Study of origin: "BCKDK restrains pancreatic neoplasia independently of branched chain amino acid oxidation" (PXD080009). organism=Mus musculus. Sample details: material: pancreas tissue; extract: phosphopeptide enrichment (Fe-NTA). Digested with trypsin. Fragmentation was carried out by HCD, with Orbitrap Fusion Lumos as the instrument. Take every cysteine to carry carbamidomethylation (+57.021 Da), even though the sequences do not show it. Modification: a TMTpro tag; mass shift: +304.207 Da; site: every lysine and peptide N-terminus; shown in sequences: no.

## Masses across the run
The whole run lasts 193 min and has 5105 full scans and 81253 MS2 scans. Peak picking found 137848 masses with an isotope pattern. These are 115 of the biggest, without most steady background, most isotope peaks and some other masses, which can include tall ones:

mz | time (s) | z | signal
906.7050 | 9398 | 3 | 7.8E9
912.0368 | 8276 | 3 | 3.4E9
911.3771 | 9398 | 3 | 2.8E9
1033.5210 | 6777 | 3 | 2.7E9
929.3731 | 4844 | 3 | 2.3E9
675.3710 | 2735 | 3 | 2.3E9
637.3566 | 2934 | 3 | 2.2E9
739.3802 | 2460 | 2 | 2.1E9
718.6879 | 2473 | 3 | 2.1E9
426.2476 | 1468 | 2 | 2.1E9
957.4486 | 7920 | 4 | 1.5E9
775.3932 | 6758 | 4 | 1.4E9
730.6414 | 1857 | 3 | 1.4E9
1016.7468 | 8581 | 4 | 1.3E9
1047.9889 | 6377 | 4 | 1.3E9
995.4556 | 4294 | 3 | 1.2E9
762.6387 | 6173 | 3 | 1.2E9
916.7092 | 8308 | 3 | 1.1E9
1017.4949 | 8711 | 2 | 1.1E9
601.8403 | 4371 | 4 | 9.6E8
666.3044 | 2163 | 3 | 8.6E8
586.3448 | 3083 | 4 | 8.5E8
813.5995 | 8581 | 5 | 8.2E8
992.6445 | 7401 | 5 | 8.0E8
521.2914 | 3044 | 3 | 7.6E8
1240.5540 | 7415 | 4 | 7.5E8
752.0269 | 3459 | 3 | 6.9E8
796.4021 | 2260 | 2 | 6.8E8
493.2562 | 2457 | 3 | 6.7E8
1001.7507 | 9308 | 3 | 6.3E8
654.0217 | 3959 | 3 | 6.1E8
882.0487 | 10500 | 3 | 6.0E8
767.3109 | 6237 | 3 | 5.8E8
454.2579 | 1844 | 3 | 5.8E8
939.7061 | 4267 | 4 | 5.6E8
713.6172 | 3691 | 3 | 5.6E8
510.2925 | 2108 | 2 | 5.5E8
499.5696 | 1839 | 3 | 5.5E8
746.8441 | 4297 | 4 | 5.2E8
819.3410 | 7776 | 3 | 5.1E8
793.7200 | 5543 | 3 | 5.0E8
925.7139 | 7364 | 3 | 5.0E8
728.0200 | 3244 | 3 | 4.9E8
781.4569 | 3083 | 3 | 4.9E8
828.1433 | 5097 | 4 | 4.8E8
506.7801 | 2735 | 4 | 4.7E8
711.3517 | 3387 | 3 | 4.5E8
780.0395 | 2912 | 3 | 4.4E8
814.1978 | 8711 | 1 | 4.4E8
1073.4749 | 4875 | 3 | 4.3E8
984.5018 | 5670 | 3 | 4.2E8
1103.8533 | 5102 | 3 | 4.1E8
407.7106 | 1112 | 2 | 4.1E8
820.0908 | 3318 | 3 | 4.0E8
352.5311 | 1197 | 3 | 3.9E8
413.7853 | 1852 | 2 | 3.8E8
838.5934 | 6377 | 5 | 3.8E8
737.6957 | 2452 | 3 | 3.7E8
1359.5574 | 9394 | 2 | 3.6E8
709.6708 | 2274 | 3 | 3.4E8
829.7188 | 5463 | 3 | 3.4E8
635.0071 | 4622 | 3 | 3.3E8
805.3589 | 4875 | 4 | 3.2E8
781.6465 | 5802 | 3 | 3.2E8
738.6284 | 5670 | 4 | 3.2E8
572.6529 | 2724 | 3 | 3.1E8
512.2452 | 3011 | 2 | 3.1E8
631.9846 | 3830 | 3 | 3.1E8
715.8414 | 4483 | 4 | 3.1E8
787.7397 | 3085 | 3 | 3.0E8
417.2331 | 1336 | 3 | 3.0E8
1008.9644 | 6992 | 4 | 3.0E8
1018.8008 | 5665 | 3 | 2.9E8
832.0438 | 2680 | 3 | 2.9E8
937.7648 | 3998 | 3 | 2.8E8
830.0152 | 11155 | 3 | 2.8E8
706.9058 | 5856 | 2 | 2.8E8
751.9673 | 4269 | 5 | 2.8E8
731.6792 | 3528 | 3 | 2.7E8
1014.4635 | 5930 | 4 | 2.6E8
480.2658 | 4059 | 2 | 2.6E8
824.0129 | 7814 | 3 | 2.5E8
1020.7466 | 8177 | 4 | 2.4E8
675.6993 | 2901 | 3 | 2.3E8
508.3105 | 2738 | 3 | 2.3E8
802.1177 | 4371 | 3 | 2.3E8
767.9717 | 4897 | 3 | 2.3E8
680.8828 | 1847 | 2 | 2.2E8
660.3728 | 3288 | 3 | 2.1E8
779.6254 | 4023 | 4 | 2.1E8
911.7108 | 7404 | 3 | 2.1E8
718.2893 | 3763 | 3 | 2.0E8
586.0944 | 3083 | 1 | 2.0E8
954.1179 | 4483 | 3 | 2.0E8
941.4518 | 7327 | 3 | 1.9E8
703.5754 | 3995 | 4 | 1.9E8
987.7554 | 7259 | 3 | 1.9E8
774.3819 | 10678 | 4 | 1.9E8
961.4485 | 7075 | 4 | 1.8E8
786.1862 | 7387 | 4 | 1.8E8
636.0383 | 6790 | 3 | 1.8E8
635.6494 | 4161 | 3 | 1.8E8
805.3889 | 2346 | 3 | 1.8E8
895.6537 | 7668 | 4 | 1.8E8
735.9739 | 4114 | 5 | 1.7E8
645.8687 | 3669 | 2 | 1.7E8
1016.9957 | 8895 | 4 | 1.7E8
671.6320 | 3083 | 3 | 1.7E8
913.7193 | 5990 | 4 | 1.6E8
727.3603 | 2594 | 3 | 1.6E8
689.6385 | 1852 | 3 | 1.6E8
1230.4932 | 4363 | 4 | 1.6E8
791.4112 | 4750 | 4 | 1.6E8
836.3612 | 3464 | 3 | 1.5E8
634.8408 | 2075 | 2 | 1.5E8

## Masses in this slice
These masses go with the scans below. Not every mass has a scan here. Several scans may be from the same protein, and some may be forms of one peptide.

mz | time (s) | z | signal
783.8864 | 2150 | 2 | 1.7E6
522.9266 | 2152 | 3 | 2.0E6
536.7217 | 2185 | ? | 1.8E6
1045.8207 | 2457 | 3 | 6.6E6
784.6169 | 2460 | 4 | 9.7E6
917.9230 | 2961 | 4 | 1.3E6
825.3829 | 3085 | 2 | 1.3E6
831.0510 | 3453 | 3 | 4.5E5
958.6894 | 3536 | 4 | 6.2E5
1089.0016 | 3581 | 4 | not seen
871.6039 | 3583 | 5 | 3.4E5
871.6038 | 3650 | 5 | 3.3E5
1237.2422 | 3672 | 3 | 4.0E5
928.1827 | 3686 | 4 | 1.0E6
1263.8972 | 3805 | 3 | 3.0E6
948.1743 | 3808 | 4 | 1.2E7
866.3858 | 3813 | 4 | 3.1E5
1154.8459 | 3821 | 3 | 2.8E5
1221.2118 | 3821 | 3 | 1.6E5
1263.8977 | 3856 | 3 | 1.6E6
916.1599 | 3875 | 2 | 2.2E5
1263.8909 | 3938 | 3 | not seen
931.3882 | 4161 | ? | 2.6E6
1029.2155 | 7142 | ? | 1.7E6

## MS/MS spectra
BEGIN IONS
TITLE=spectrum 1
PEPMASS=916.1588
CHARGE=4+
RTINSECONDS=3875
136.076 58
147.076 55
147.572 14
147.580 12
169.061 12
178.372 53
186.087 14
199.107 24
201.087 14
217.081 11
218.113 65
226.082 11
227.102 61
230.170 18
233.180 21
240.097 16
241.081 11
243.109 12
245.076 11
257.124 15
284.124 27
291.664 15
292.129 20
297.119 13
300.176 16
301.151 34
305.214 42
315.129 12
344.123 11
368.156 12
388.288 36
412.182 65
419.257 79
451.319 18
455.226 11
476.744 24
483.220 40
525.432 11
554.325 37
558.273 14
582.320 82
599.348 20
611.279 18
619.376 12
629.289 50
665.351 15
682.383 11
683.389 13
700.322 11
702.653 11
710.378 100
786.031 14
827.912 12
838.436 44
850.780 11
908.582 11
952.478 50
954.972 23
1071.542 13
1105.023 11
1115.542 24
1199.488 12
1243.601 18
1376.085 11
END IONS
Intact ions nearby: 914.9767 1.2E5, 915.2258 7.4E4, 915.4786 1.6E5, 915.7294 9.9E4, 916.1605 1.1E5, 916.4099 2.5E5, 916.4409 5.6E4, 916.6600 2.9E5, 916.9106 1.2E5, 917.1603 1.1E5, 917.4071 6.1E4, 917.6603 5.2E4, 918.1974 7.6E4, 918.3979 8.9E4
Annotation: 147.076 [y1+] | 218.113 [y2+] | 629.289 [y6+] | 700.322 [y7+] | 419.257 [b1+] | 582.320 [b2+] | 710.378 [b3+] | 838.436 [b4+] | 952.478 [b5+] | 1115.542 [b6+] | 1243.601 [b7+] | 201.087 [y2-NH3+] | 611.279 [y6-H2O+] | 554.325 [a2+] | 682.383 [a3+] | 186.087 [GQ internal] | 199.107 [PE-CO internal] | 217.081 [ES internal] | 227.102 [PE internal] | 243.109 [QN internal] | 257.124 [QQ internal] | 284.124 [PEG internal] | 292.129 [YQ internal] | 297.119 [EGQ-H2O internal] | 315.129 [EGQ internal] | 412.182 [PEGQ internal] | 483.220 [PEGQA internal] | 619.376 [GEK internal] | 136.076 [imm(Y)] | 305.214 [intact tag]
Candidates:
* NYQQNYQNS[Phospho]ESGEKNEGSESAPEGQAQ (prob. 30%)
* NYQQNYQNSESGEKNEGSES[Phospho]APEGQAQ (prob. 25%)
* NYQQNYQNSESGEKNEGS[Phospho]ESAPEGQAQ (prob. 20%)
* NYQQNYQNSES[Phospho]GEKNEGSESAPEGQAQ (prob. 15%)
Too few site-determining ions to place the modification firmly.
Source protein: Y-box-binding protein 1 (Ybx1, P62960)

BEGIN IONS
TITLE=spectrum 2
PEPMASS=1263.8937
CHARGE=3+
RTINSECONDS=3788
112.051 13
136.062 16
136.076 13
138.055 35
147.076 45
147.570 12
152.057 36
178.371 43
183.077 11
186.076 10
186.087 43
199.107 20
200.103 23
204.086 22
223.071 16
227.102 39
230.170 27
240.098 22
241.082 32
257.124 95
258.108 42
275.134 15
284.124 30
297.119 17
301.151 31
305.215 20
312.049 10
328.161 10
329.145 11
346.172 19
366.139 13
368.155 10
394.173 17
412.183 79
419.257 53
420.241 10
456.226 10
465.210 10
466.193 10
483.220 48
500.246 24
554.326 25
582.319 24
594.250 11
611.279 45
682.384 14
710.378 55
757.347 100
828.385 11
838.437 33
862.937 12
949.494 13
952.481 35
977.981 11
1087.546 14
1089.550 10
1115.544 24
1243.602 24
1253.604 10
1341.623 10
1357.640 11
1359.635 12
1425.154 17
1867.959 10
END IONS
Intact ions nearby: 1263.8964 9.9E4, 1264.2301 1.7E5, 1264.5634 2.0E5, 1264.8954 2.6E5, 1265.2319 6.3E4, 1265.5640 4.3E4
Annotation: 147.076 [y1+] | 275.134 [y2+] | 346.172 [y3+] | 757.347 [y7+] | 828.385 [y8+] | 419.257 [b1+] | 582.319 [b2+] | 710.378 [b3+] | 838.437 [b4+] | 952.481 [b5+] | 1115.544 [b6+] | 1243.602 [b7+] | 1357.640 [b8+] | 257.124 [y2-H2O+] | 258.108 [y2-NH3+] | 328.161 [y3-H2O+] | 329.145 [y3-NH3+] | 554.326 [a2+] | 682.384 [a3+] | 1087.546 [a6+] | 284.124 [PEG internal] | 412.183 [PEGQ internal] | 483.220 [PEGQA internal] | 611.279 [PEGQAQ internal] | 136.076 [imm(Y)] | 305.215 [intact tag]
Candidates:
* NYQQNYQNS[Phospho]ESGEKNEGSESAPEGQAQQ (prob. 30%)
* NYQQNYQNSESGEKNEGS[Phospho]ESAPEGQAQQ (prob. 25%)
* NYQQNYQNSESGEKNEGSES[Phospho]APEGQAQQ (prob. 20%)
* NYQQNYQNSES[Phospho]GEKNEGSESAPEGQAQQ (prob. 15%)
Too few site-determining ions to place the modification firmly.
Source protein: Y-box-binding protein 1 (Ybx1, P62960)

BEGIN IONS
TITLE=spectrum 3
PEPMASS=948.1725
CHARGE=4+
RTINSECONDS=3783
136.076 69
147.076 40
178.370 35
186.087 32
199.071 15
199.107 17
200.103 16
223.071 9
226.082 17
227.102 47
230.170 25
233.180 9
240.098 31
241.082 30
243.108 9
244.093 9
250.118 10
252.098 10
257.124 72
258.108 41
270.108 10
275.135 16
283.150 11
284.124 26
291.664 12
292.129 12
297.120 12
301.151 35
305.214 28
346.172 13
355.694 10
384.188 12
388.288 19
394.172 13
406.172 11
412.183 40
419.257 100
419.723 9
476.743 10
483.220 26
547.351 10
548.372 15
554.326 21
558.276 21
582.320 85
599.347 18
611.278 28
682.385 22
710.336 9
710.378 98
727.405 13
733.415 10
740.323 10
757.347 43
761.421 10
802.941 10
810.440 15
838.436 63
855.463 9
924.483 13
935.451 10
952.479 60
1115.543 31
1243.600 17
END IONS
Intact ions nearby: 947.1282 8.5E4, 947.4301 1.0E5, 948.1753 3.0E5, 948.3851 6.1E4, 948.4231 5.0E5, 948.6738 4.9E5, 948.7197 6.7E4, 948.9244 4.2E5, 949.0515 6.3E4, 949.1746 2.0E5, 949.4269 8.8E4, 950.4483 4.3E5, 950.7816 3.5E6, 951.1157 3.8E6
Annotation: 147.076 [y1+] | 275.135 [y2+] | 346.172 [y3+] | 757.347 [y7+] | 419.257 [b1+] | 582.320 [b2+] | 710.378 [b3+] | 838.436 [b4+] | 952.479 [b5+] | 1115.543 [b6+] | 1243.600 [b7+] | 257.124 [y2-H2O+] | 258.108 [y2-NH3+] | 740.323 [y7-NH3+] | 935.451 [b5-NH3+] | 554.326 [a2+] | 682.385 [a3+] | 810.440 [a4+] | 924.483 [a5+] | 186.087 [GQ internal] | 199.107 [PE-CO internal] | 200.103 [QA internal] | 226.082 [NE-H2O internal] | 227.102 [PE internal] | 243.108 [QN internal] | 244.093 [NE internal] | 284.124 [PEG internal] | 292.129 [YQ internal] | 406.172 [QNY internal] | 412.183 [PEGQ internal] | 483.220 [PEGQA internal] | 547.351 [KN internal] | 611.278 [PEGQAQ internal] | 733.415 [GEKN internal] | 136.076 [imm(Y)] | 305.214 [intact tag]
Candidates:
* NYQQNYQNS[Phospho]ESGEKNEGSESAPEGQAQQ (prob. 30%)
* NYQQNYQNSESGEKNEGSES[Phospho]APEGQAQQ (prob. 20%)
* NYQQNYQNSESGEKNEGS[Phospho]ESAPEGQAQQ (prob. 20%)
* NYQQNYQNSES[Phospho]GEKNEGSESAPEGQAQQ (prob. 15%)
Too few site-determining ions to place the modification firmly.
Source protein: Y-box-binding protein 1 (Ybx1, P62960)

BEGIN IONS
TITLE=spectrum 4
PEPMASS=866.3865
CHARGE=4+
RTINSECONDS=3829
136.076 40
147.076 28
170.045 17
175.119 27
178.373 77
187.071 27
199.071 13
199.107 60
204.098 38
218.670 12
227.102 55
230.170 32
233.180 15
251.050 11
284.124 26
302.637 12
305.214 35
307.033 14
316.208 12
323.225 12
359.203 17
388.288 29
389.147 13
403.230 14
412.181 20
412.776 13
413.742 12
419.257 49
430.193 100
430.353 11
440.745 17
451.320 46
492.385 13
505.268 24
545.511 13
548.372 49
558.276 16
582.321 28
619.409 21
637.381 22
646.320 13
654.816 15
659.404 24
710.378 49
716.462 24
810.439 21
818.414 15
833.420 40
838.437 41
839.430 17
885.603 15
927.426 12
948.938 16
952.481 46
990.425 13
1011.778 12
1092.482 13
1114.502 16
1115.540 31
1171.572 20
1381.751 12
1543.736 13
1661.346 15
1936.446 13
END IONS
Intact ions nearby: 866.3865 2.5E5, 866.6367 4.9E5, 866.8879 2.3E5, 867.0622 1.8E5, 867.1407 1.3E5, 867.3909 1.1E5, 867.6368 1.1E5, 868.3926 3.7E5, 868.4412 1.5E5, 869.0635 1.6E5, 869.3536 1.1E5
Annotation: 147.076 [y1+] | 204.098 [y2+] | 430.193 [y4+] | 419.257 [b1+] | 582.321 [b2+] | 710.378 [b3+] | 838.437 [b4+] | 952.481 [b5+] | 1115.540 [b6+] | 187.071 [y2-NH3+] | 412.181 [y4-H2O+] | 810.439 [a4+] | 284.124 [PEG internal] | 136.076 [imm(Y)] | 305.214 [intact tag]
Candidates:
* NYQQNYQNSESGEKNEGSES[Phospho]APEGQ (prob. 30%)
* NYQQNYQNS[Phospho]ESGEKNEGSESAPEGQ (prob. 25%)
* NYQQNYQNSESGEKNEGS[Phospho]ESAPEGQ (prob. 20%)
* NYQQNYQNSES[Phospho]GEKNEGSESAPEGQ (prob. 15%)
Too few site-determining ions to place the modification firmly.
Source protein: Y-box-binding protein 1 (Ybx1, P62960)

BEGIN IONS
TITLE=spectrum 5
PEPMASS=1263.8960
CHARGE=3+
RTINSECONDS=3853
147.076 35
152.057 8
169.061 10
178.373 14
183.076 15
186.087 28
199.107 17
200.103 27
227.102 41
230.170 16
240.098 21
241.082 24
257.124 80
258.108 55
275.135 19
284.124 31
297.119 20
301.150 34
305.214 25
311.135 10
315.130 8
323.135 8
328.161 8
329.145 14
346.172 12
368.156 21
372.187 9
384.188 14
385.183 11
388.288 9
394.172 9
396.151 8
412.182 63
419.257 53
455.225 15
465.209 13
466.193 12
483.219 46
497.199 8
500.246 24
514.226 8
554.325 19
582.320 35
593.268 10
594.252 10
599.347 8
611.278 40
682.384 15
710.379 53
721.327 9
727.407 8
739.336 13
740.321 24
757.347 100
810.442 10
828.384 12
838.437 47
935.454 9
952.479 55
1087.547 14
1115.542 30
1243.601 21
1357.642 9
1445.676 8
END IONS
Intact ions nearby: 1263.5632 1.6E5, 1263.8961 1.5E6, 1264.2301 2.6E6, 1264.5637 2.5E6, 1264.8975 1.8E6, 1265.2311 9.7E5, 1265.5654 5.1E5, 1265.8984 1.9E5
Annotation: 147.076 [y1+] | 275.135 [y2+] | 346.172 [y3+] | 757.347 [y7+] | 828.384 [y8+] | 419.257 [b1+] | 582.320 [b2+] | 710.379 [b3+] | 838.437 [b4+] | 952.479 [b5+] | 1115.542 [b6+] | 1243.601 [b7+] | 1357.642 [b8+] | 257.124 [y2-H2O+] | 258.108 [y2-NH3+] | 328.161 [y3-H2O+] | 329.145 [y3-NH3+] | 514.226 [y5-NH3+] | 739.336 [y7-H2O+] | 740.321 [y7-NH3+] | 935.454 [b5-NH3+] | 554.325 [a2+] | 682.384 [a3+] | 810.442 [a4+] | 1087.547 [a6+] | 186.087 [GQ internal] | 199.107 [PE-CO internal] | 200.103 [QA internal] | 227.102 [PE internal] | 284.124 [PEG internal] | 297.119 [EGQ-H2O internal] | 315.130 [EGQ internal] | 385.183 [GQAQ internal] | 412.182 [PEGQ internal] | 483.219 [PEGQA internal] | 611.278 [PEGQAQ internal] | 305.214 [intact tag]
Candidates:
* NYQQNYQNS[Phospho]ESGEKNEGSESAPEGQAQQ (prob. 25%)
* NYQQNYQNSESGEKNEGS[Phospho]ESAPEGQAQQ (prob. 25%)
* NYQQNYQNSESGEKNEGSES[Phospho]APEGQAQQ (prob. 20%)
* NYQQNYQNSES[Phospho]GEKNEGSESAPEGQAQQ (prob. 20%)
Too few site-determining ions to place the modification firmly.
Source protein: Y-box-binding protein 1 (Ybx1, P62960)

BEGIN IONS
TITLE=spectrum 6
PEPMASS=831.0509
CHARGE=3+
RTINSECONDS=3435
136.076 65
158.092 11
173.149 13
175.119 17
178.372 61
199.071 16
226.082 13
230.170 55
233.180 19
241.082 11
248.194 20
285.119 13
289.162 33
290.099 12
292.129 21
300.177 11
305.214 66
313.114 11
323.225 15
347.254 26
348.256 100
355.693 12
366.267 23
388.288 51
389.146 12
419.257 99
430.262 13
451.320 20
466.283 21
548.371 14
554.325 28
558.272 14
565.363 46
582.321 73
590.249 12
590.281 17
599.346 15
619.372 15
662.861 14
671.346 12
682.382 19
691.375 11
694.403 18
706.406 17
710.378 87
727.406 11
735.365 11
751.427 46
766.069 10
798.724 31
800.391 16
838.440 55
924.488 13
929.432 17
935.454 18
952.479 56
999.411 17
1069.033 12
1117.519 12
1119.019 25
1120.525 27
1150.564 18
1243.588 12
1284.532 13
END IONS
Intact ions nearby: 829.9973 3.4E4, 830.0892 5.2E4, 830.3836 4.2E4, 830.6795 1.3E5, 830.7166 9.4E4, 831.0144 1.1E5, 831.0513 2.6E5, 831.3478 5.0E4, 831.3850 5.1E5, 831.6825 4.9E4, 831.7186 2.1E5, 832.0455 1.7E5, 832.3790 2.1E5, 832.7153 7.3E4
Annotation: 565.363 [y2+] | 694.403 [y3+] | 751.427 [y4+] | 419.257 [b1+] | 582.321 [b2+] | 710.378 [b3+] | 838.440 [b4+] | 952.479 [b5+] | 1150.564 [y8-H3PO4+] | 935.454 [b5-NH3+] | 554.325 [a2+] | 682.382 [a3+] | 924.488 [a5+] | 619.372 [GEK internal] | 136.076 [imm(Y)] | 305.214 [intact tag]
Candidates:
* NYQQNYQNSES[Phospho]GEKN (prob. 75%)
* NYQQNYQNS[Phospho]ESGEKN (prob. 20%)
Too few site-determining ions to place the modification firmly.
Source protein: Y-box-binding protein 1 (Ybx1, P62960)

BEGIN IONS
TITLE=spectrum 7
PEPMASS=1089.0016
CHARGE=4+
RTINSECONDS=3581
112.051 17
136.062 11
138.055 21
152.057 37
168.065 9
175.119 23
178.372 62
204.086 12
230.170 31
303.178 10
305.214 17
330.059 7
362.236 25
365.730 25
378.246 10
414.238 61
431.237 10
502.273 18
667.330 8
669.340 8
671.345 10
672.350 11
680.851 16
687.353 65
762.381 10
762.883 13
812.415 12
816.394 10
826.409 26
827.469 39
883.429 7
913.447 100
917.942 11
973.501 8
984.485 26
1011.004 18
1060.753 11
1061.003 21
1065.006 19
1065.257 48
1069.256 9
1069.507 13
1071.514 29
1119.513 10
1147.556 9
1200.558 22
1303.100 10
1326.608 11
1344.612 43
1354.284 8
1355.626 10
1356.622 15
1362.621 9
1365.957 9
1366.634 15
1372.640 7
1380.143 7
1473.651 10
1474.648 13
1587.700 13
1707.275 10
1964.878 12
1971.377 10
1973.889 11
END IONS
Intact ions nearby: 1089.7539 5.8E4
Annotation: 175.119 [y1+] | 303.178 [y2+] | 431.237 [y3+] | 502.273 [y4+] | 687.353 [y6+] | 816.394 [y7+] | 913.447 [y8+] | 984.485 [y9+] | 1071.514 [y10+] | 1200.558 [y11+] | 1344.612 [y13+] | 1473.651 [y14+] | 1587.700 [y15+] | 362.236 [b1+] | 1326.608 [y13-H2O+] | 1303.100 [y22-H3PO4++] | 305.214 [intact tag] | 1474.648 [y14+ M+1]
Candidates:
* GPPRNYQQNYQNS[Phospho]ESGEKNEGSESAPEGQAQQR (prob. 45%)
* GPPRNYQQNYQNSES[Phospho]GEKNEGSESAPEGQAQQR (prob. 35%)
* GPPRNY[Phospho]QQNYQNSESGEKNEGSESAPEGQAQQR (prob. 5%)
Too few site-determining ions to place the modification firmly.
Source protein: Y-box-binding protein 1 (Ybx1, P62960)

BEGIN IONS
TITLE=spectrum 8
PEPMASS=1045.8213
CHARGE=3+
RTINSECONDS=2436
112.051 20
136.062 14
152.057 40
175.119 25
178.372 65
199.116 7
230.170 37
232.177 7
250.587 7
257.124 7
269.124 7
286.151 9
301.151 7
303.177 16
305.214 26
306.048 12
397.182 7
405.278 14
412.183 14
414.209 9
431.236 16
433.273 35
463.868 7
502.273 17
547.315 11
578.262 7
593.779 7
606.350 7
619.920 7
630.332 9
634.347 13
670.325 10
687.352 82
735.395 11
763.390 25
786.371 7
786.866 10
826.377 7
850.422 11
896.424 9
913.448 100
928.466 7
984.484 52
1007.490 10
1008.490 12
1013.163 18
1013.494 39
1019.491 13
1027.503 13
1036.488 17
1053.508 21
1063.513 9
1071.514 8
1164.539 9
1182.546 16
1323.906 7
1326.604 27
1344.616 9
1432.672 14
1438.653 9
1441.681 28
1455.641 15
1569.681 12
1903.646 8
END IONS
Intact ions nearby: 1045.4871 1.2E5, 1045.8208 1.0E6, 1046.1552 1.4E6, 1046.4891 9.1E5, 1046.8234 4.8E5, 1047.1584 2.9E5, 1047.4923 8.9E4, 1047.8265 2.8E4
Annotation: 175.119 [y1+] | 303.177 [y2+] | 431.236 [y3+] | 502.273 [y4+] | 630.332 [y5+] | 687.352 [y6+] | 913.448 [y8+] | 984.484 [y9+] | 433.273 [b1+] | 547.315 [b2+] | 634.347 [b3+] | 763.390 [b4+] | 850.422 [b5+] | 1036.488 [b7+] | 928.466 [b12++] | 286.151 [y2-NH3+] | 414.209 [y3-NH3+] | 670.325 [y6-NH3+] | 896.424 [y8-NH3+] | 1053.508 [y10-H3PO4+] | 1182.546 [y11-H3PO4+] | 1326.604 [y13-H3PO4+] | 1455.641 [y14-H3PO4+] | 1569.681 [y15-H3PO4+] | 1027.503 [b14-H3PO4++] | 405.278 [a1+] | 606.350 [a3+] | 735.395 [a4+] | 1008.490 [a7+] | 1013.163 [p-H3PO4+++] | 257.124 [QQ internal] | 412.183 [PEGQ internal] | 305.214 [intact tag] | 1013.494 [p-H3PO4+++ M+1]
Candidates:
* QNSESGEKNEGSES[Phospho]APEGQAQQR (prob. 95%)
* QNSESGEKNEGS[Phospho]ESAPEGQAQQR (prob. 5%)
Too few site-determining ions to place the modification firmly.
Source protein: Y-box-binding protein 1 (Ybx1, P62960)

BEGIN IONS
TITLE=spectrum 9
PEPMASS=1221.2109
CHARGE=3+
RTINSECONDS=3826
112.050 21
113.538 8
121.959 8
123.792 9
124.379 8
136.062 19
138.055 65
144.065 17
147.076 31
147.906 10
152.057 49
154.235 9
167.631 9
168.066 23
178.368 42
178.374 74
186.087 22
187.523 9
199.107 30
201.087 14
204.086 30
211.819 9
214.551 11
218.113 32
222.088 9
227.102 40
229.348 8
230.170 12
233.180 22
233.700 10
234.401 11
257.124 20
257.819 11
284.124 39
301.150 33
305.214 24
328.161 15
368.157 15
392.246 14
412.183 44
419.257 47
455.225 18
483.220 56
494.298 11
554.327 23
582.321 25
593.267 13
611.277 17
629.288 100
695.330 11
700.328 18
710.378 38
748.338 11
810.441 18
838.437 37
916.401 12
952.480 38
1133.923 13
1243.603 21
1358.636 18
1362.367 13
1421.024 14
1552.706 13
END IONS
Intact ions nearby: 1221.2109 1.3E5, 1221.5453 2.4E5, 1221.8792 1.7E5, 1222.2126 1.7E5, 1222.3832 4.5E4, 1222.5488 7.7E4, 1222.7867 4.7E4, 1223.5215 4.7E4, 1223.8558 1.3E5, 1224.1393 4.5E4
Annotation: 147.076 [y1+] | 218.113 [y2+] | 629.288 [y6+] | 700.328 [y7+] | 916.401 [y9+] | 419.257 [b1+] | 582.321 [b2+] | 710.378 [b3+] | 838.437 [b4+] | 952.480 [b5+] | 1243.603 [b7+] | 201.087 [y2-NH3+] | 328.161 [y3-H2O+] | 611.277 [y6-H2O+] | 554.327 [a2+] | 810.441 [a4+] | 257.124 [GQA internal] | 284.124 [PEG internal] | 412.183 [PEGQ internal] | 483.220 [PEGQA internal] | 305.214 [intact tag]
Candidates:
* NYQQNYQNS[Phospho]ESGEKNEGSESAPEGQAQ (prob. 40%)
* NYQQNYQNSESGEKNEGS[Phospho]ESAPEGQAQ (prob. 20%)
* NYQQNYQNSES[Phospho]GEKNEGSESAPEGQAQ (prob. 20%)
* NYQQNYQNSESGEKNEGSES[Phospho]APEGQAQ (prob. 10%)
Too few site-determining ions to place the modification firmly.
Source protein: Y-box-binding protein 1 (Ybx1, P62960)

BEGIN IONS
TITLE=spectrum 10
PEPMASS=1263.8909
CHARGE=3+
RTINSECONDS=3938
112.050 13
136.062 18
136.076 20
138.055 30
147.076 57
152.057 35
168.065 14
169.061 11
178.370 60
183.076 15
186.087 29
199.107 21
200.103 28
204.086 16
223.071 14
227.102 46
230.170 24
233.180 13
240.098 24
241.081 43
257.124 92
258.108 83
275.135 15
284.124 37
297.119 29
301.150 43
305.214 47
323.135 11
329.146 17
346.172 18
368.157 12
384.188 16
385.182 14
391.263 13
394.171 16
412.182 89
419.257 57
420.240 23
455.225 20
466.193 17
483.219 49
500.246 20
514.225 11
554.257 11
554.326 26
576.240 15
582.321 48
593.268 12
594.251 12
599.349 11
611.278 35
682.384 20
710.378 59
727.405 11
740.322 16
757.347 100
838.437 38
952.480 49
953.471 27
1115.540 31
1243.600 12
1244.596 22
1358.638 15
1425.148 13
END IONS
Annotation: 147.076 [y1+] | 275.135 [y2+] | 346.172 [y3+] | 757.347 [y7+] | 419.257 [b1+] | 582.321 [b2+] | 710.378 [b3+] | 838.437 [b4+] | 952.480 [b5+] | 1115.540 [b6+] | 1243.600 [b7+] | 257.124 [y2-H2O+] | 258.108 [y2-NH3+] | 329.146 [y3-NH3+] | 514.225 [y5-NH3+] | 740.322 [y7-NH3+] | 391.263 [a1+] | 554.326 [a2+] | 682.384 [a3+] | 284.124 [PEG internal] | 385.182 [GQAQ internal] | 412.182 [PEGQ internal] | 483.219 [PEGQA internal] | 611.278 [PEGQAQ internal] | 136.076 [imm(Y)] | 305.214 [intact tag]
Candidates:
* NYQQNYQNS[Phospho]ESGEKNEGSESAPEGQAQQ (prob. 35%)
* NYQQNYQNSESGEKNEGS[Phospho]ESAPEGQAQQ (prob. 20%)
* NYQQNYQNSESGEKNEGSES[Phospho]APEGQAQQ (prob. 20%)
* NYQQNYQNSES[Phospho]GEKNEGSESAPEGQAQQ (prob. 15%)
Too few site-determining ions to place the modification firmly.
Source protein: Y-box-binding protein 1 (Ybx1, P62960)

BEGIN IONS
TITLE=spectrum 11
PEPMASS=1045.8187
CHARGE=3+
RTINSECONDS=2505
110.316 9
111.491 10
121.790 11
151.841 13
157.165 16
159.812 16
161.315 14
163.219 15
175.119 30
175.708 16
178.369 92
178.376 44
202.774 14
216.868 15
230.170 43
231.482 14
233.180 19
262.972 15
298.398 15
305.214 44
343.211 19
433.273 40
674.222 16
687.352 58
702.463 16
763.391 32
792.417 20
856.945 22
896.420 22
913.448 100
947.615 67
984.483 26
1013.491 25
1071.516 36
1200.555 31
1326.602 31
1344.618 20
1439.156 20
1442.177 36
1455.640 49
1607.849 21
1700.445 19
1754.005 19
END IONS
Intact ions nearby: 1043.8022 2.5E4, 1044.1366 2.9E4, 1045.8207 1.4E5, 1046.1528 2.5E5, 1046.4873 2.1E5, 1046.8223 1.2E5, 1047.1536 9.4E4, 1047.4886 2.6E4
Annotation: 175.119 [y1+] | 687.352 [y6+] | 913.448 [y8+] | 984.483 [y9+] | 1071.516 [y10+] | 1200.555 [y11+] | 433.273 [b1+] | 763.391 [b4+] | 896.420 [y8-NH3+] | 1326.602 [y13-H3PO4+] | 1455.640 [y14-H3PO4+] | 305.214 [intact tag]
Candidates:
* QNSESGEKNEGS[Phospho]ESAPEGQAQQR (prob. 45%)
* QNSES[Phospho]GEKNEGSESAPEGQAQQR (prob. 45%)
Too few site-determining ions to place the modification firmly.
Source protein: Y-box-binding protein 1 (Ybx1, P62960)

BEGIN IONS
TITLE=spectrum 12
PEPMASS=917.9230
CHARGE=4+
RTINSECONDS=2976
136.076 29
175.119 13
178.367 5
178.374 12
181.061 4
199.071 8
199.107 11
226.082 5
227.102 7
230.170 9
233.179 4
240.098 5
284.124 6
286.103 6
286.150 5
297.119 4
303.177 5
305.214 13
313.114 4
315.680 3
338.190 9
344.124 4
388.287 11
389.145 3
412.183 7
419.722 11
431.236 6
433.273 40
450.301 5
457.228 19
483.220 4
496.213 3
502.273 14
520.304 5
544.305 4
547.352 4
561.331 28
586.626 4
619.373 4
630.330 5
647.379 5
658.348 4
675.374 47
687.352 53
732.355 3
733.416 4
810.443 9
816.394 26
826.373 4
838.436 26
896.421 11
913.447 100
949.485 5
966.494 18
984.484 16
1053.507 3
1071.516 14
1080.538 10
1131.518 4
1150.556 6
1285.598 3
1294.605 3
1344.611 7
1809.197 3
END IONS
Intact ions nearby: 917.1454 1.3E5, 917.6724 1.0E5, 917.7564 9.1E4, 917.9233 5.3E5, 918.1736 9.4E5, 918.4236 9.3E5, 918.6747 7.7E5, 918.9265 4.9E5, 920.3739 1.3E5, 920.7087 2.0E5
Relative to scan 8, the neutral mass is about 533.22 Da heavier. Recurring here: that scan's y1+, y2+, y3+, y4+, y5+, y6+, y8+ and y9+. Moved by the same mass: scan 8's b2+ to 1080.538 (b6+ here).
Annotation: 175.119 [y1+] | 303.177 [y2+] | 431.236 [y3+] | 502.273 [y4+] | 630.330 [y5+] | 687.352 [y6+] | 816.394 [y7+] | 913.447 [y8+] | 457.228 [y8++] | 984.484 [y9+] | 1071.516 [y10+] | 1344.611 [y13+] | 433.273 [b1+] | 561.331 [b2+] | 675.374 [b3+] | 838.436 [b4+] | 966.494 [b5+] | 1080.538 [b6+] | 286.150 [y2-NH3+] | 896.421 [y8-NH3+] | 1053.507 [y10-H2O+] | 544.305 [b2-NH3+] | 658.348 [b3-NH3+] | 647.379 [a3+] | 810.443 [a4+] | 199.107 [PE-CO internal] | 227.102 [PE internal] | 284.124 [PEG internal] | 412.183 [PEGQ internal] | 483.220 [PEGQA internal] | 547.352 [KN internal] | 619.373 [GEK internal] | 733.416 [GEKN internal] | 136.076 [imm(Y)] | 305.214 [intact tag]
Candidates:
* QQNYQNSES[Phospho]GEKNEGSESAPEGQAQQR (prob. 65%)
* QQNYQNS[Phospho]ESGEKNEGSESAPEGQAQQR (prob. 30%)
Too few site-determining ions to place the modification firmly.
Source protein: Y-box-binding protein 1 (Ybx1, P62960)

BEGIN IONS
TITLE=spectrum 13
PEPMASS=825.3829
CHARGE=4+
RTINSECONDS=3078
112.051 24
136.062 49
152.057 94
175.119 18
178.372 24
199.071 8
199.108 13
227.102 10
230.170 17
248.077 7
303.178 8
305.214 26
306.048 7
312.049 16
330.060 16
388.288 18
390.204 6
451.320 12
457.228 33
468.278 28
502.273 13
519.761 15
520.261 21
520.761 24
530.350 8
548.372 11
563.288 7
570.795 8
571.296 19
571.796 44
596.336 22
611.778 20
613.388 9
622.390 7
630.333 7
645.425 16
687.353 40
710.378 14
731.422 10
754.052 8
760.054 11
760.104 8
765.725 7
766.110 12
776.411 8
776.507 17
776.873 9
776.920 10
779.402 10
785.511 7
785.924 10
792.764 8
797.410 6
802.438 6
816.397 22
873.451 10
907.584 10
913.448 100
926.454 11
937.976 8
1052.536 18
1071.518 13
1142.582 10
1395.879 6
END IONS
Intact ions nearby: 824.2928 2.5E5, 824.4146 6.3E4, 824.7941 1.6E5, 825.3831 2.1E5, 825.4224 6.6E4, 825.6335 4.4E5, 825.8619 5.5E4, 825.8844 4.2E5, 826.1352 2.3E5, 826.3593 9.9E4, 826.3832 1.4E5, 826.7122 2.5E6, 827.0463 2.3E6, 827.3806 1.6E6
Relative to scan 8, the neutral mass is about 163.06 Da heavier. The peaks in common include scan 8's y1+, y2+, y4+, y5+, y6+ and y8+. Shifted by that mass: scan 8's b1+ to 596.336 (b2+ here), b2+ to 710.378 (b3+ here), b3+ to 797.410 (b4+ here), b4+ to 926.454 (b5+ here).
Annotation: 175.119 [y1+] | 303.178 [y2+] | 502.273 [y4+] | 630.333 [y5+] | 687.353 [y6+] | 816.397 [y7+] | 913.448 [y8+] | 457.228 [y8++] | 1071.518 [y10+] | 468.278 [b1+] | 596.336 [b2+] | 710.378 [b3+] | 797.410 [b4+] | 926.454 [b5+] | 873.451 [b10++] | 937.976 [b11++] | 779.402 [b4-H2O+] | 305.214 [intact tag]
Candidates:
* YQNSESGEKNEGS[Phospho]ESAPEGQAQQR (prob. 90%)
Source protein: Y-box-binding protein 1 (Ybx1, P62960)

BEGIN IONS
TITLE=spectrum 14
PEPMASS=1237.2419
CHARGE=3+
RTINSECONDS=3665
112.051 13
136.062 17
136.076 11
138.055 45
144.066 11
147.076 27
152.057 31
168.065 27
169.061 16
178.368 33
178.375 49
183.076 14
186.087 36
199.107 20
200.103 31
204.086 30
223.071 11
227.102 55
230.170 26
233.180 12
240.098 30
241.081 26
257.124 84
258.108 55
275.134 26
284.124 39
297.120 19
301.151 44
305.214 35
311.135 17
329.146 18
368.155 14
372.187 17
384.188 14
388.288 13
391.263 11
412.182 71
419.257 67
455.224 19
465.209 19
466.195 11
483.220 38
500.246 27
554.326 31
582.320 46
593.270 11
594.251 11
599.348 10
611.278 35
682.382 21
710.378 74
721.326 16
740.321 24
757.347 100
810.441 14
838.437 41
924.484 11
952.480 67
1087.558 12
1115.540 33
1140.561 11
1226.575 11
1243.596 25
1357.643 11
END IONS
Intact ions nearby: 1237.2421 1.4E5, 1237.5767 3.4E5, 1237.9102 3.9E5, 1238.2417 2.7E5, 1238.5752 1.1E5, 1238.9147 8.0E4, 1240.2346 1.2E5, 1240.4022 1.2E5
Annotation: 147.076 [y1+] | 275.134 [y2+] | 757.347 [y7+] | 419.257 [b1+] | 582.320 [b2+] | 710.378 [b3+] | 838.437 [b4+] | 952.480 [b5+] | 1115.540 [b6+] | 1243.596 [b7+] | 1357.643 [b8+] | 257.124 [y2-H2O+] | 258.108 [y2-NH3+] | 329.146 [y3-NH3+] | 740.321 [y7-NH3+] | 1226.575 [b7-NH3+] | 391.263 [a1+] | 554.326 [a2+] | 682.382 [a3+] | 810.441 [a4+] | 924.484 [a5+] | 284.124 [PEG internal] | 412.182 [PEGQ internal] | 483.220 [PEGQA internal] | 611.278 [PEGQAQ internal] | 136.076 [imm(Y)] | 305.214 [intact tag]
Candidates:
* NYQQNYQNSESGEKNEGSESAPEGQAQQ (prob. 90%)
Source protein: Y-box-binding protein 1 (Ybx1, P62960)

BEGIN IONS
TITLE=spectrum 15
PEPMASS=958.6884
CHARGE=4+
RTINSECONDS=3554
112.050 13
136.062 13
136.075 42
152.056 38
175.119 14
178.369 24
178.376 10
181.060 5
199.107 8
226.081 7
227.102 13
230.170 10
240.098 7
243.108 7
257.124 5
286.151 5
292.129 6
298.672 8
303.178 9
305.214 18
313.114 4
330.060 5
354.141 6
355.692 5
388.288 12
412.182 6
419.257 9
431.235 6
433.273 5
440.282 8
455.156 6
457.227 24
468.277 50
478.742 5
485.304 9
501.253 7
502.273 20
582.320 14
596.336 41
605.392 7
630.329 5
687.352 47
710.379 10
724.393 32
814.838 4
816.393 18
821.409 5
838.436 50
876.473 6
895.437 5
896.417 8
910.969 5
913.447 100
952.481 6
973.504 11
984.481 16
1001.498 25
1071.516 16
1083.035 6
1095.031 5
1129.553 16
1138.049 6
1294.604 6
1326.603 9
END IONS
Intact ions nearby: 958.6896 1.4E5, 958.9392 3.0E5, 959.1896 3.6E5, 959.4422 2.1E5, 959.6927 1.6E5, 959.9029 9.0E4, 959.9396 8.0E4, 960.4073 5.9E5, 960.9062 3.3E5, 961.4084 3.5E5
Against scan 13, the neutral mass is about 533.22 Da heavier. Shared peaks include scan 13's y2+, y4+, y5+, y6+, y7+, y8+, y8++ and y10+.
Annotation: 175.119 [y1+] | 303.178 [y2+] | 431.235 [y3+] | 502.273 [y4+] | 630.329 [y5+] | 687.352 [y6+] | 816.393 [y7+] | 913.447 [y8+] | 457.227 [y8++] | 984.481 [y9+] | 1071.516 [y10+] | 468.277 [b1+] | 596.336 [b2+] | 724.393 [b3+] | 838.436 [b4+] | 1001.498 [b5+] | 1129.553 [b6+] | 1083.035 [b13++] | 286.151 [y2-NH3+] | 895.437 [y8-H2O+] | 896.417 [y8-NH3+] | 1326.603 [y13-H3PO4+] | 1138.049 [y19-H3PO4++] | 821.409 [b4-NH3+] | 440.282 [a1+] | 973.504 [a5+] | 199.107 [PE-CO internal] | 227.102 [PE internal] | 243.108 [QN internal] | 257.124 [QQ internal] | 292.129 [YQ internal] | 412.182 [PEGQ internal] | 136.075 [imm(Y)] | 305.214 [intact tag]
Candidates:
* YQQNYQNSESGEKNEGS[Phospho]ESAPEGQAQQR (prob. 85%)
Source protein: Y-box-binding protein 1 (Ybx1, P62960)

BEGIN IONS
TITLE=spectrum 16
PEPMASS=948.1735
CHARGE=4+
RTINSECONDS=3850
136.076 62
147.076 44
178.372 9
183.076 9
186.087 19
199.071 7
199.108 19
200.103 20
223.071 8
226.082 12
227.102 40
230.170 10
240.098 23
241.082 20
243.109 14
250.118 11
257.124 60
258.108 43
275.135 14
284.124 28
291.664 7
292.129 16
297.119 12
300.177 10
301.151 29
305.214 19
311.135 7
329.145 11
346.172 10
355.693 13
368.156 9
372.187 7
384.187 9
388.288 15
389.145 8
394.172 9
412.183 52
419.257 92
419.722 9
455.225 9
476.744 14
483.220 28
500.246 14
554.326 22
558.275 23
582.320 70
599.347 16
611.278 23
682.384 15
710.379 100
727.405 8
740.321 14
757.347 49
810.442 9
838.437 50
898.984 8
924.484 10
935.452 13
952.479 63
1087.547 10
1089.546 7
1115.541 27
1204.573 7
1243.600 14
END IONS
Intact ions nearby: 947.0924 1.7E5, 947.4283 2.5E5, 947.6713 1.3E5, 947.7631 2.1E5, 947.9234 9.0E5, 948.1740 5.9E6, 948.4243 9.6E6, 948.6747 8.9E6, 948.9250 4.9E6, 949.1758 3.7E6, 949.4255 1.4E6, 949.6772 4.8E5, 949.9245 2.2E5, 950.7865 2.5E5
Annotation: 147.076 [y1+] | 275.135 [y2+] | 346.172 [y3+] | 757.347 [y7+] | 419.257 [b1+] | 582.320 [b2+] | 710.379 [b3+] | 838.437 [b4+] | 952.479 [b5+] | 1115.541 [b6+] | 1243.600 [b7+] | 257.124 [y2-H2O+] | 258.108 [y2-NH3+] | 329.145 [y3-NH3+] | 740.321 [y7-NH3+] | 935.452 [b5-NH3+] | 554.326 [a2+] | 682.384 [a3+] | 810.442 [a4+] | 924.484 [a5+] | 1087.547 [a6+] | 186.087 [GQ internal] | 199.108 [PE-CO internal] | 200.103 [QA internal] | 227.102 [PE internal] | 243.109 [QN internal] | 284.124 [PEG internal] | 292.129 [YQ internal] | 412.183 [PEGQ internal] | 483.220 [PEGQA internal] | 611.278 [PEGQAQ internal] | 136.076 [imm(Y)] | 305.214 [intact tag]
Candidates:
* NYQQNYQNS[Phospho]ESGEKNEGSESAPEGQAQQ (prob. 30%)
* NYQQNYQNSESGEKNEGS[Phospho]ESAPEGQAQQ (prob. 20%)
* NYQQNYQNSESGEKNEGSES[Phospho]APEGQAQQ (prob. 20%)
* NYQQNYQNSES[Phospho]GEKNEGSESAPEGQAQQ (prob. 15%)
Too few site-determining ions to place the modification firmly.
Source protein: Y-box-binding protein 1 (Ybx1, P62960)

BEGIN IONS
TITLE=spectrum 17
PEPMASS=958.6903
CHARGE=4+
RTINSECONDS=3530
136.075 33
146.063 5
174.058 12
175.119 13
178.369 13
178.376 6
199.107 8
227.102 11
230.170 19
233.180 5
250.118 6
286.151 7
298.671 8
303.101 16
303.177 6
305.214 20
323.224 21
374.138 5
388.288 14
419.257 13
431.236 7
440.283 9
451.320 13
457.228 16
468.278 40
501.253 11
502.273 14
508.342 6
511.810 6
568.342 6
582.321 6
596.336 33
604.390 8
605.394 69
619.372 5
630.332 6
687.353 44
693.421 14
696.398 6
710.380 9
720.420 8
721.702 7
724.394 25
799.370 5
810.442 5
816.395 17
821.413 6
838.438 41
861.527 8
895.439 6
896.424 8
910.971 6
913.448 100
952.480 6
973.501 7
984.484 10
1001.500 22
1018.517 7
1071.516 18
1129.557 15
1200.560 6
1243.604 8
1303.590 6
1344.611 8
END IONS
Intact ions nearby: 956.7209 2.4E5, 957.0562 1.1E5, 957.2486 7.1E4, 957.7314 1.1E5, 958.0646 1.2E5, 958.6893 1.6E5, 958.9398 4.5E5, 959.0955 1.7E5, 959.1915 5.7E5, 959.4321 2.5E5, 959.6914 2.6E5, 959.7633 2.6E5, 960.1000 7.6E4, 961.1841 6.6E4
Annotation: 175.119 [y1+] | 303.177 [y2+] | 431.236 [y3+] | 502.273 [y4+] | 630.332 [y5+] | 687.353 [y6+] | 816.395 [y7+] | 913.448 [y8+] | 457.228 [y8++] | 984.484 [y9+] | 1071.516 [y10+] | 1200.560 [y11+] | 1344.611 [y13+] | 468.278 [b1+] | 596.336 [b2+] | 724.394 [b3+] | 838.438 [b4+] | 1001.500 [b5+] | 1129.557 [b6+] | 1243.604 [b7+] | 286.151 [y2-NH3+] | 799.370 [y7-NH3+] | 895.439 [y8-H2O+] | 896.424 [y8-NH3+] | 821.413 [b4-NH3+] | 440.283 [a1+] | 568.342 [a2+] | 696.398 [a3+] | 810.442 [a4+] | 973.501 [a5+] | 199.107 [PE-CO internal] | 227.102 [PE internal] | 619.372 [GEK internal] | 136.075 [imm(Y)] | 305.214 [intact tag]
Candidates:
* YQQNYQNSES[Phospho]GEKNEGSESAPEGQAQQR (prob. 50%)
* YQQNYQNS[Phospho]ESGEKNEGSESAPEGQAQQR (prob. 40%)
* YQQNYQNSESGEKNEGS[Phospho]ESAPEGQAQQR (prob. 5%)
Too few site-determining ions to place the modification firmly.
Source protein: Y-box-binding protein 1 (Ybx1, P62960)

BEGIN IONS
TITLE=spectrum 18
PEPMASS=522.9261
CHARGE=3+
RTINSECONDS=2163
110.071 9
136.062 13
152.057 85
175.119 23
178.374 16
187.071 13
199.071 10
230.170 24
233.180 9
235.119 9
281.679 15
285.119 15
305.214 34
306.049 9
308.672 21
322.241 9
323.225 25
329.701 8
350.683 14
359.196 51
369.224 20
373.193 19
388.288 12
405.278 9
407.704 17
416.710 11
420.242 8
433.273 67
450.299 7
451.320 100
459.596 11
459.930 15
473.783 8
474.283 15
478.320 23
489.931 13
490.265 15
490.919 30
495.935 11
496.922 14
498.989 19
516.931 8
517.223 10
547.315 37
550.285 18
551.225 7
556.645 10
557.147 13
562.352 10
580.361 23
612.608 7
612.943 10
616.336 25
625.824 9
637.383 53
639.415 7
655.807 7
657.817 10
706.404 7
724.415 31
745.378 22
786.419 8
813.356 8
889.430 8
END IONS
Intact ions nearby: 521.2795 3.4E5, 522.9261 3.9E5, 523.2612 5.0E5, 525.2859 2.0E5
Annotation: 451.320 [y1+] | 580.361 [y2+] | 637.383 [y3+] | 724.415 [y4+] | 433.273 [b1+] | 547.315 [b2+] | 562.352 [y2-H2O+] | 281.679 [y2-H2O++] | 706.404 [y4-H2O+] | 616.336 [b3-H3PO4+] | 745.378 [b4-H3PO4+] | 889.430 [b6-H3PO4+] | 405.278 [a1+] | 490.265 [p-H3PO4+++] | 305.214 [intact tag]
Candidates:
* QNS[Phospho]ESGEK (prob. 99%)
Source protein: Y-box-binding protein 1 (Ybx1, P62960)

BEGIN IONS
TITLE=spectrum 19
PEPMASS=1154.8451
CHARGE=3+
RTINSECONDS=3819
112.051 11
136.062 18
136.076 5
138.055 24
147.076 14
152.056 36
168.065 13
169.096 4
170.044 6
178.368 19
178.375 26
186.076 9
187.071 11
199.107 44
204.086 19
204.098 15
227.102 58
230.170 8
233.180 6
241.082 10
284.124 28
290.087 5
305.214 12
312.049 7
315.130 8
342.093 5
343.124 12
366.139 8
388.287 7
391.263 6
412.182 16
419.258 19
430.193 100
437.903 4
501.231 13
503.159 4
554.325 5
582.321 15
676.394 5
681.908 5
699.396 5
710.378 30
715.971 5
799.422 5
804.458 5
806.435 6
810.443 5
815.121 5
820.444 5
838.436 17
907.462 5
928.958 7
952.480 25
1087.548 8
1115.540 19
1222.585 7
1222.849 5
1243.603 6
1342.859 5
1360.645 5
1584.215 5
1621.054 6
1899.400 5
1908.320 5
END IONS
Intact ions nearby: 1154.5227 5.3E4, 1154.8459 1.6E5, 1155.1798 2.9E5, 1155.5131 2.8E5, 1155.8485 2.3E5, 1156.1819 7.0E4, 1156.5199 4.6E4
Annotation: 147.076 [y1+] | 204.098 [y2+] | 430.193 [y4+] | 501.231 [y5+] | 419.258 [b1+] | 582.321 [b2+] | 710.378 [b3+] | 838.436 [b4+] | 952.480 [b5+] | 1115.540 [b6+] | 1243.603 [b7+] | 187.071 [y2-NH3+] | 315.130 [y3-H2O+] | 412.182 [y4-H2O+] | 391.263 [a1+] | 554.325 [a2+] | 810.443 [a4+] | 1087.548 [a6+] | 284.124 [PEG internal] | 676.394 [EKN internal] | 136.076 [imm(Y)] | 305.214 [intact tag]
Candidates:
* NYQQNYQNS[Phospho]ESGEKNEGSESAPEGQ (prob. 25%)
* NYQQNYQNSESGEKNEGS[Phospho]ESAPEGQ (prob. 25%)
* NYQQNYQNSESGEKNEGSES[Phospho]APEGQ (prob. 20%)
* NYQQNYQNSES[Phospho]GEKNEGSESAPEGQ (prob. 15%)
Too few site-determining ions to place the modification firmly.
Source protein: Y-box-binding protein 1 (Ybx1, P62960)

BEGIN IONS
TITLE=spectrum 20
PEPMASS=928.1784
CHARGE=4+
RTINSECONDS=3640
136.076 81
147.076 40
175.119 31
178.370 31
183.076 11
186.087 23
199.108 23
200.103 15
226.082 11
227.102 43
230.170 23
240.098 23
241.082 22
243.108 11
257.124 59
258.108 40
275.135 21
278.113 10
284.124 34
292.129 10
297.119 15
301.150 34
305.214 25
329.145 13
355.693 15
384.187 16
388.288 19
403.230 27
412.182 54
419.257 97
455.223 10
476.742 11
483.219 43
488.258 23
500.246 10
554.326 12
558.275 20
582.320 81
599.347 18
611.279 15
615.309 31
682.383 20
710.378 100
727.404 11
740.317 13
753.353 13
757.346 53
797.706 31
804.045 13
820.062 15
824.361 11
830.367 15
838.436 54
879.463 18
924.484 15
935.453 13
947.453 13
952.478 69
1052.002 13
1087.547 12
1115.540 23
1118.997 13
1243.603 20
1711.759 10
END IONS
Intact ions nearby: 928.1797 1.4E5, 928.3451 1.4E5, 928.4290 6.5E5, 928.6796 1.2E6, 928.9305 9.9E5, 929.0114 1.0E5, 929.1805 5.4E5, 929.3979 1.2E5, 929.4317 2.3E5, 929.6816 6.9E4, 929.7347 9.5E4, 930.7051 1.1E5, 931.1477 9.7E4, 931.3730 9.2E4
The same neutral mass as scan 14, in a different charge state and at about the same time. The peaks in common include that scan's b3+, b4+, b5+, b6+, b7+, y1+, y2+ and y7+.
Annotation: 147.076 [y1+] | 275.135 [y2+] | 757.346 [y7+] | 419.257 [b1+] | 582.320 [b2+] | 710.378 [b3+] | 838.436 [b4+] | 952.478 [b5+] | 1115.540 [b6+] | 1243.603 [b7+] | 257.124 [y2-H2O+] | 258.108 [y2-NH3+] | 329.145 [y3-NH3+] | 740.317 [y7-NH3+] | 935.453 [b5-NH3+] | 554.326 [a2+] | 682.383 [a3+] | 924.484 [a5+] | 1087.547 [a6+] | 186.087 [GQ internal] | 199.108 [PE-CO internal] | 200.103 [QA internal] | 227.102 [PE internal] | 243.108 [QN internal] | 278.113 [NY internal] | 284.124 [PEG internal] | 292.129 [YQ internal] | 412.182 [PEGQ internal] | 483.219 [PEGQA internal] | 611.279 [PEGQAQ internal] | 136.076 [imm(Y)] | 305.214 [intact tag]
Candidates:
* NYQQNYQNSESGEKNEGSESAPEGQAQQ (prob. 90%)
Source protein: Y-box-binding protein 1 (Ybx1, P62960)

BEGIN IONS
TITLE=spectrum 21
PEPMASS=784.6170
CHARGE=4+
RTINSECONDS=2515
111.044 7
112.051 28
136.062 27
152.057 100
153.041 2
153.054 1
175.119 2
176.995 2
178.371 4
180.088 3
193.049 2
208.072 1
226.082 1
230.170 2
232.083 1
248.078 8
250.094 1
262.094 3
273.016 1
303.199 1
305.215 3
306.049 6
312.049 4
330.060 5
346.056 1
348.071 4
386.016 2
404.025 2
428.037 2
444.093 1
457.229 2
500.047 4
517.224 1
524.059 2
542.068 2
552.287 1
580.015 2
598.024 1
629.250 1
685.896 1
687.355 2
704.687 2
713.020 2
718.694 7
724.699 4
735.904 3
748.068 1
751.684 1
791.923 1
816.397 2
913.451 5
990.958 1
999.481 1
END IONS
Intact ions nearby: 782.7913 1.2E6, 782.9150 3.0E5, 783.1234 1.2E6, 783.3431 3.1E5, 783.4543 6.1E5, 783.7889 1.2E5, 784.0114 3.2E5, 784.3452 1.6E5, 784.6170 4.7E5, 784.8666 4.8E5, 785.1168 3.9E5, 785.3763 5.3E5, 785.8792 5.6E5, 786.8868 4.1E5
Annotation: 175.119 [y1+] | 687.355 [y6+] | 816.397 [y7+] | 913.451 [y8+] | 457.229 [y8++] | 791.923 [b9++] | 305.215 [intact tag]
Candidates:
* QNSESGEKNEGSES[Phospho]APEGQAQQR (prob. 25%)
* QNSESGEKNEGS[Phospho]ESAPEGQAQQR (prob. 25%)
Too few site-determining ions to place the modification firmly.
Source protein: Y-box-binding protein 1 (Ybx1, P62960), if the peptide is right

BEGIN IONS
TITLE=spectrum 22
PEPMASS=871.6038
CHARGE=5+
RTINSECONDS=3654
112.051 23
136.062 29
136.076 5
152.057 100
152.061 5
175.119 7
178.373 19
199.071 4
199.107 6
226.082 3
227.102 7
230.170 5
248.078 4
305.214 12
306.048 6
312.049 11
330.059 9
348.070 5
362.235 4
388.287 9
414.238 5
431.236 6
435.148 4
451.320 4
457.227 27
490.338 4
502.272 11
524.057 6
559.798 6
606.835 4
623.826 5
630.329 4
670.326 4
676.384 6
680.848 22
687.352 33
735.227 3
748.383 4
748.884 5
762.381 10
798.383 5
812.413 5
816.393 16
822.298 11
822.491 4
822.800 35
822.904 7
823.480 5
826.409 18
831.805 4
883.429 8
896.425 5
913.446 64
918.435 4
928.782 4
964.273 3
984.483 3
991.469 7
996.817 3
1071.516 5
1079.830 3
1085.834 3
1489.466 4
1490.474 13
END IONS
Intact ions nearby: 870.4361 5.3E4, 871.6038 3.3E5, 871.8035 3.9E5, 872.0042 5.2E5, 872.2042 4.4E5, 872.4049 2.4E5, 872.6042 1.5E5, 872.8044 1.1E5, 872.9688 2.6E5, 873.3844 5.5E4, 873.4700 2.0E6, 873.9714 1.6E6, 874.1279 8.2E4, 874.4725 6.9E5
Annotation: 175.119 [y1+] | 431.236 [y3+] | 502.272 [y4+] | 630.329 [y5+] | 687.352 [y6+] | 816.393 [y7+] | 913.446 [y8+] | 457.227 [y8++] | 984.483 [y9+] | 1071.516 [y10+] | 362.235 [b1+] | 414.238 [b5++] | 670.326 [y6-NH3+] | 798.383 [y7-H2O+] | 896.425 [y8-NH3+] | 136.076 [imm(Y)] | 305.214 [intact tag]
Candidates:
* GPPRN[Deamidated]Y[Phospho]QQNYQNSESGEKNEGSESAPEGQAQQR (prob. 40%)
* GPPRNYQQNYQNSESGEKNEGS[Phospho]ESAPEGQAQQR selected as M+1 (prob. 10%)
* GPPRNYQQNYQNS[Phospho]ESGEKNEGSESAPEGQAQQR selected as M+1 (prob. 10%)
* GPPRNYQQNYQNSES[Phospho]GEKNEGSESAPEGQAQQR selected as M+1 (prob. 10%)
Source protein: Y-box-binding protein 1 (Ybx1, P62960), if the peptide is right

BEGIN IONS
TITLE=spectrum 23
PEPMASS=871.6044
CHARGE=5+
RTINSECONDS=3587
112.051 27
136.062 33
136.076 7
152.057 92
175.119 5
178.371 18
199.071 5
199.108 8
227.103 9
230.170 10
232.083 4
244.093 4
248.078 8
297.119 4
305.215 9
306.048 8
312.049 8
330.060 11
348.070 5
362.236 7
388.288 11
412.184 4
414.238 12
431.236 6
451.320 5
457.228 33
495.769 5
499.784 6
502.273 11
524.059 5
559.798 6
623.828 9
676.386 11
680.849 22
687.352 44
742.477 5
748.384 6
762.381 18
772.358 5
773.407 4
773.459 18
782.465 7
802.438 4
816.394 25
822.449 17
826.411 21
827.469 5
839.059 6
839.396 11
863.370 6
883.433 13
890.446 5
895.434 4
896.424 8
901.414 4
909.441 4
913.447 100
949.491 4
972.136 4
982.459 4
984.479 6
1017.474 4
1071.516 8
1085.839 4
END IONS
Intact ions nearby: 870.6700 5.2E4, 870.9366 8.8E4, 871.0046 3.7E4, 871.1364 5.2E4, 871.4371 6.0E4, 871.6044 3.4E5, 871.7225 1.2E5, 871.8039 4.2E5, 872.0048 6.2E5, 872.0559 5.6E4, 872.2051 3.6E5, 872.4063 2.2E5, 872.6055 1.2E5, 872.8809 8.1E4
Against scan 15, this peptide measures about 522.26 Da heavier. Recurring here: scan 15's y3+, y4+, y6+, y7+, y8+, y8++, y9+ and y10+.
Annotation: 175.119 [y1+] | 431.236 [y3+] | 502.273 [y4+] | 687.352 [y6+] | 816.394 [y7+] | 913.447 [y8+] | 457.228 [y8++] | 984.479 [y9+] | 1071.516 [y10+] | 362.236 [b1+] | 827.469 [b5+] | 414.238 [b5++] | 895.434 [y8-H2O+] | 896.424 [y8-NH3+] | 412.184 [PEGQ internal] | 136.076 [imm(Y)] | 305.215 [intact tag]
Candidates:
* GPPRN[Deamidated]Y[Phospho]QQNYQNSESGEKNEGSESAPEGQAQQR (prob. 70%)
* GPPRNYQQNYQNSESGEKNEGS[Phospho]ESAPEGQAQQR selected as M+1 (prob. 5%)
Source protein: Y-box-binding protein 1 (Ybx1, P62960), if the peptide is right

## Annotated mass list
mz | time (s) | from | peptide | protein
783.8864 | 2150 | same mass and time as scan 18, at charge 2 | QNS[Phospho]ESGEK | Ybx1
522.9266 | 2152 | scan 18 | QNS[Phospho]ESGEK | Ybx1
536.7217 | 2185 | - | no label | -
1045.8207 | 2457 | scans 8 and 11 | QNSESGEKNEGSES[Phospho]APEGQAQQR (site uncertain) | Ybx1
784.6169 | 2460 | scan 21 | QNSESGEKNEGSES[Phospho]APEGQAQQR (only a guess) | Ybx1, if the peptide is right
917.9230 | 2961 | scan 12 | QQNYQNSES[Phospho]GEKNEGSESAPEGQAQQR (site uncertain) | Ybx1
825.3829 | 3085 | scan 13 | YQNSESGEKNEGS[Phospho]ESAPEGQAQQR | Ybx1
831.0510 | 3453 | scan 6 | NYQQNYQNSES[Phospho]GEKN (site uncertain) | Ybx1
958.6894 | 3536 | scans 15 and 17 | YQQNYQNSESGEKNEGS[Phospho]ESAPEGQAQQR | Ybx1
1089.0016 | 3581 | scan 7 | GPPRNYQQNYQNS[Phospho]ESGEKNEGSESAPEGQAQQR (site uncertain) | Ybx1
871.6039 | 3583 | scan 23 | GPPRN[Deamidated]Y[Phospho]QQNYQNSESGEKNEGSESAPEGQAQQR (uncertain) | Ybx1, if the peptide is right
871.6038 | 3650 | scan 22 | GPPRN[Deamidated]Y[Phospho]QQNYQNSESGEKNEGSESAPEGQAQQR (only a guess) | Ybx1, if the peptide is right
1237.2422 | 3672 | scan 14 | NYQQNYQNSESGEKNEGSESAPEGQAQQ | Ybx1
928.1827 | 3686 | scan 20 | NYQQNYQNSESGEKNEGSESAPEGQAQQ | Ybx1
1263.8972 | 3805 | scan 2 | NYQQNYQNS[Phospho]ESGEKNEGSESAPEGQAQQ (site uncertain) | Ybx1
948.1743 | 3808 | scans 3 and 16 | NYQQNYQNS[Phospho]ESGEKNEGSESAPEGQAQQ (site uncertain) | Ybx1
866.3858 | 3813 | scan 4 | NYQQNYQNSESGEKNEGSES[Phospho]APEGQ (site uncertain) | Ybx1
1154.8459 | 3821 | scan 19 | NYQQNYQNS[Phospho]ESGEKNEGSESAPEGQ (site uncertain) | Ybx1
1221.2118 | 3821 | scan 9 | NYQQNYQNS[Phospho]ESGEKNEGSESAPEGQAQ (site uncertain) | Ybx1
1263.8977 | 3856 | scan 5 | NYQQNYQNS[Phospho]ESGEKNEGSESAPEGQAQQ (site uncertain) | Ybx1
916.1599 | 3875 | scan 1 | NYQQNYQNS[Phospho]ESGEKNEGSESAPEGQAQ (site uncertain) | Ybx1
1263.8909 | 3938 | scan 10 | NYQQNYQNS[Phospho]ESGEKNEGSESAPEGQAQQ (site uncertain) | Ybx1
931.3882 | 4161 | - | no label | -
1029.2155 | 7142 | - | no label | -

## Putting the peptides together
- Scans 1, 2, 3, 4, 5, 6, 7, 8, 9, 10, 11, 12, 13, 14, 15, 16, 17, 18, 19 and 20: 10 peptides of Y-box-binding protein 1 (Ybx1, P62960). These scans cover residues 151-183 of its 322 residues. Scans 21, 22 and 23 may belong here too.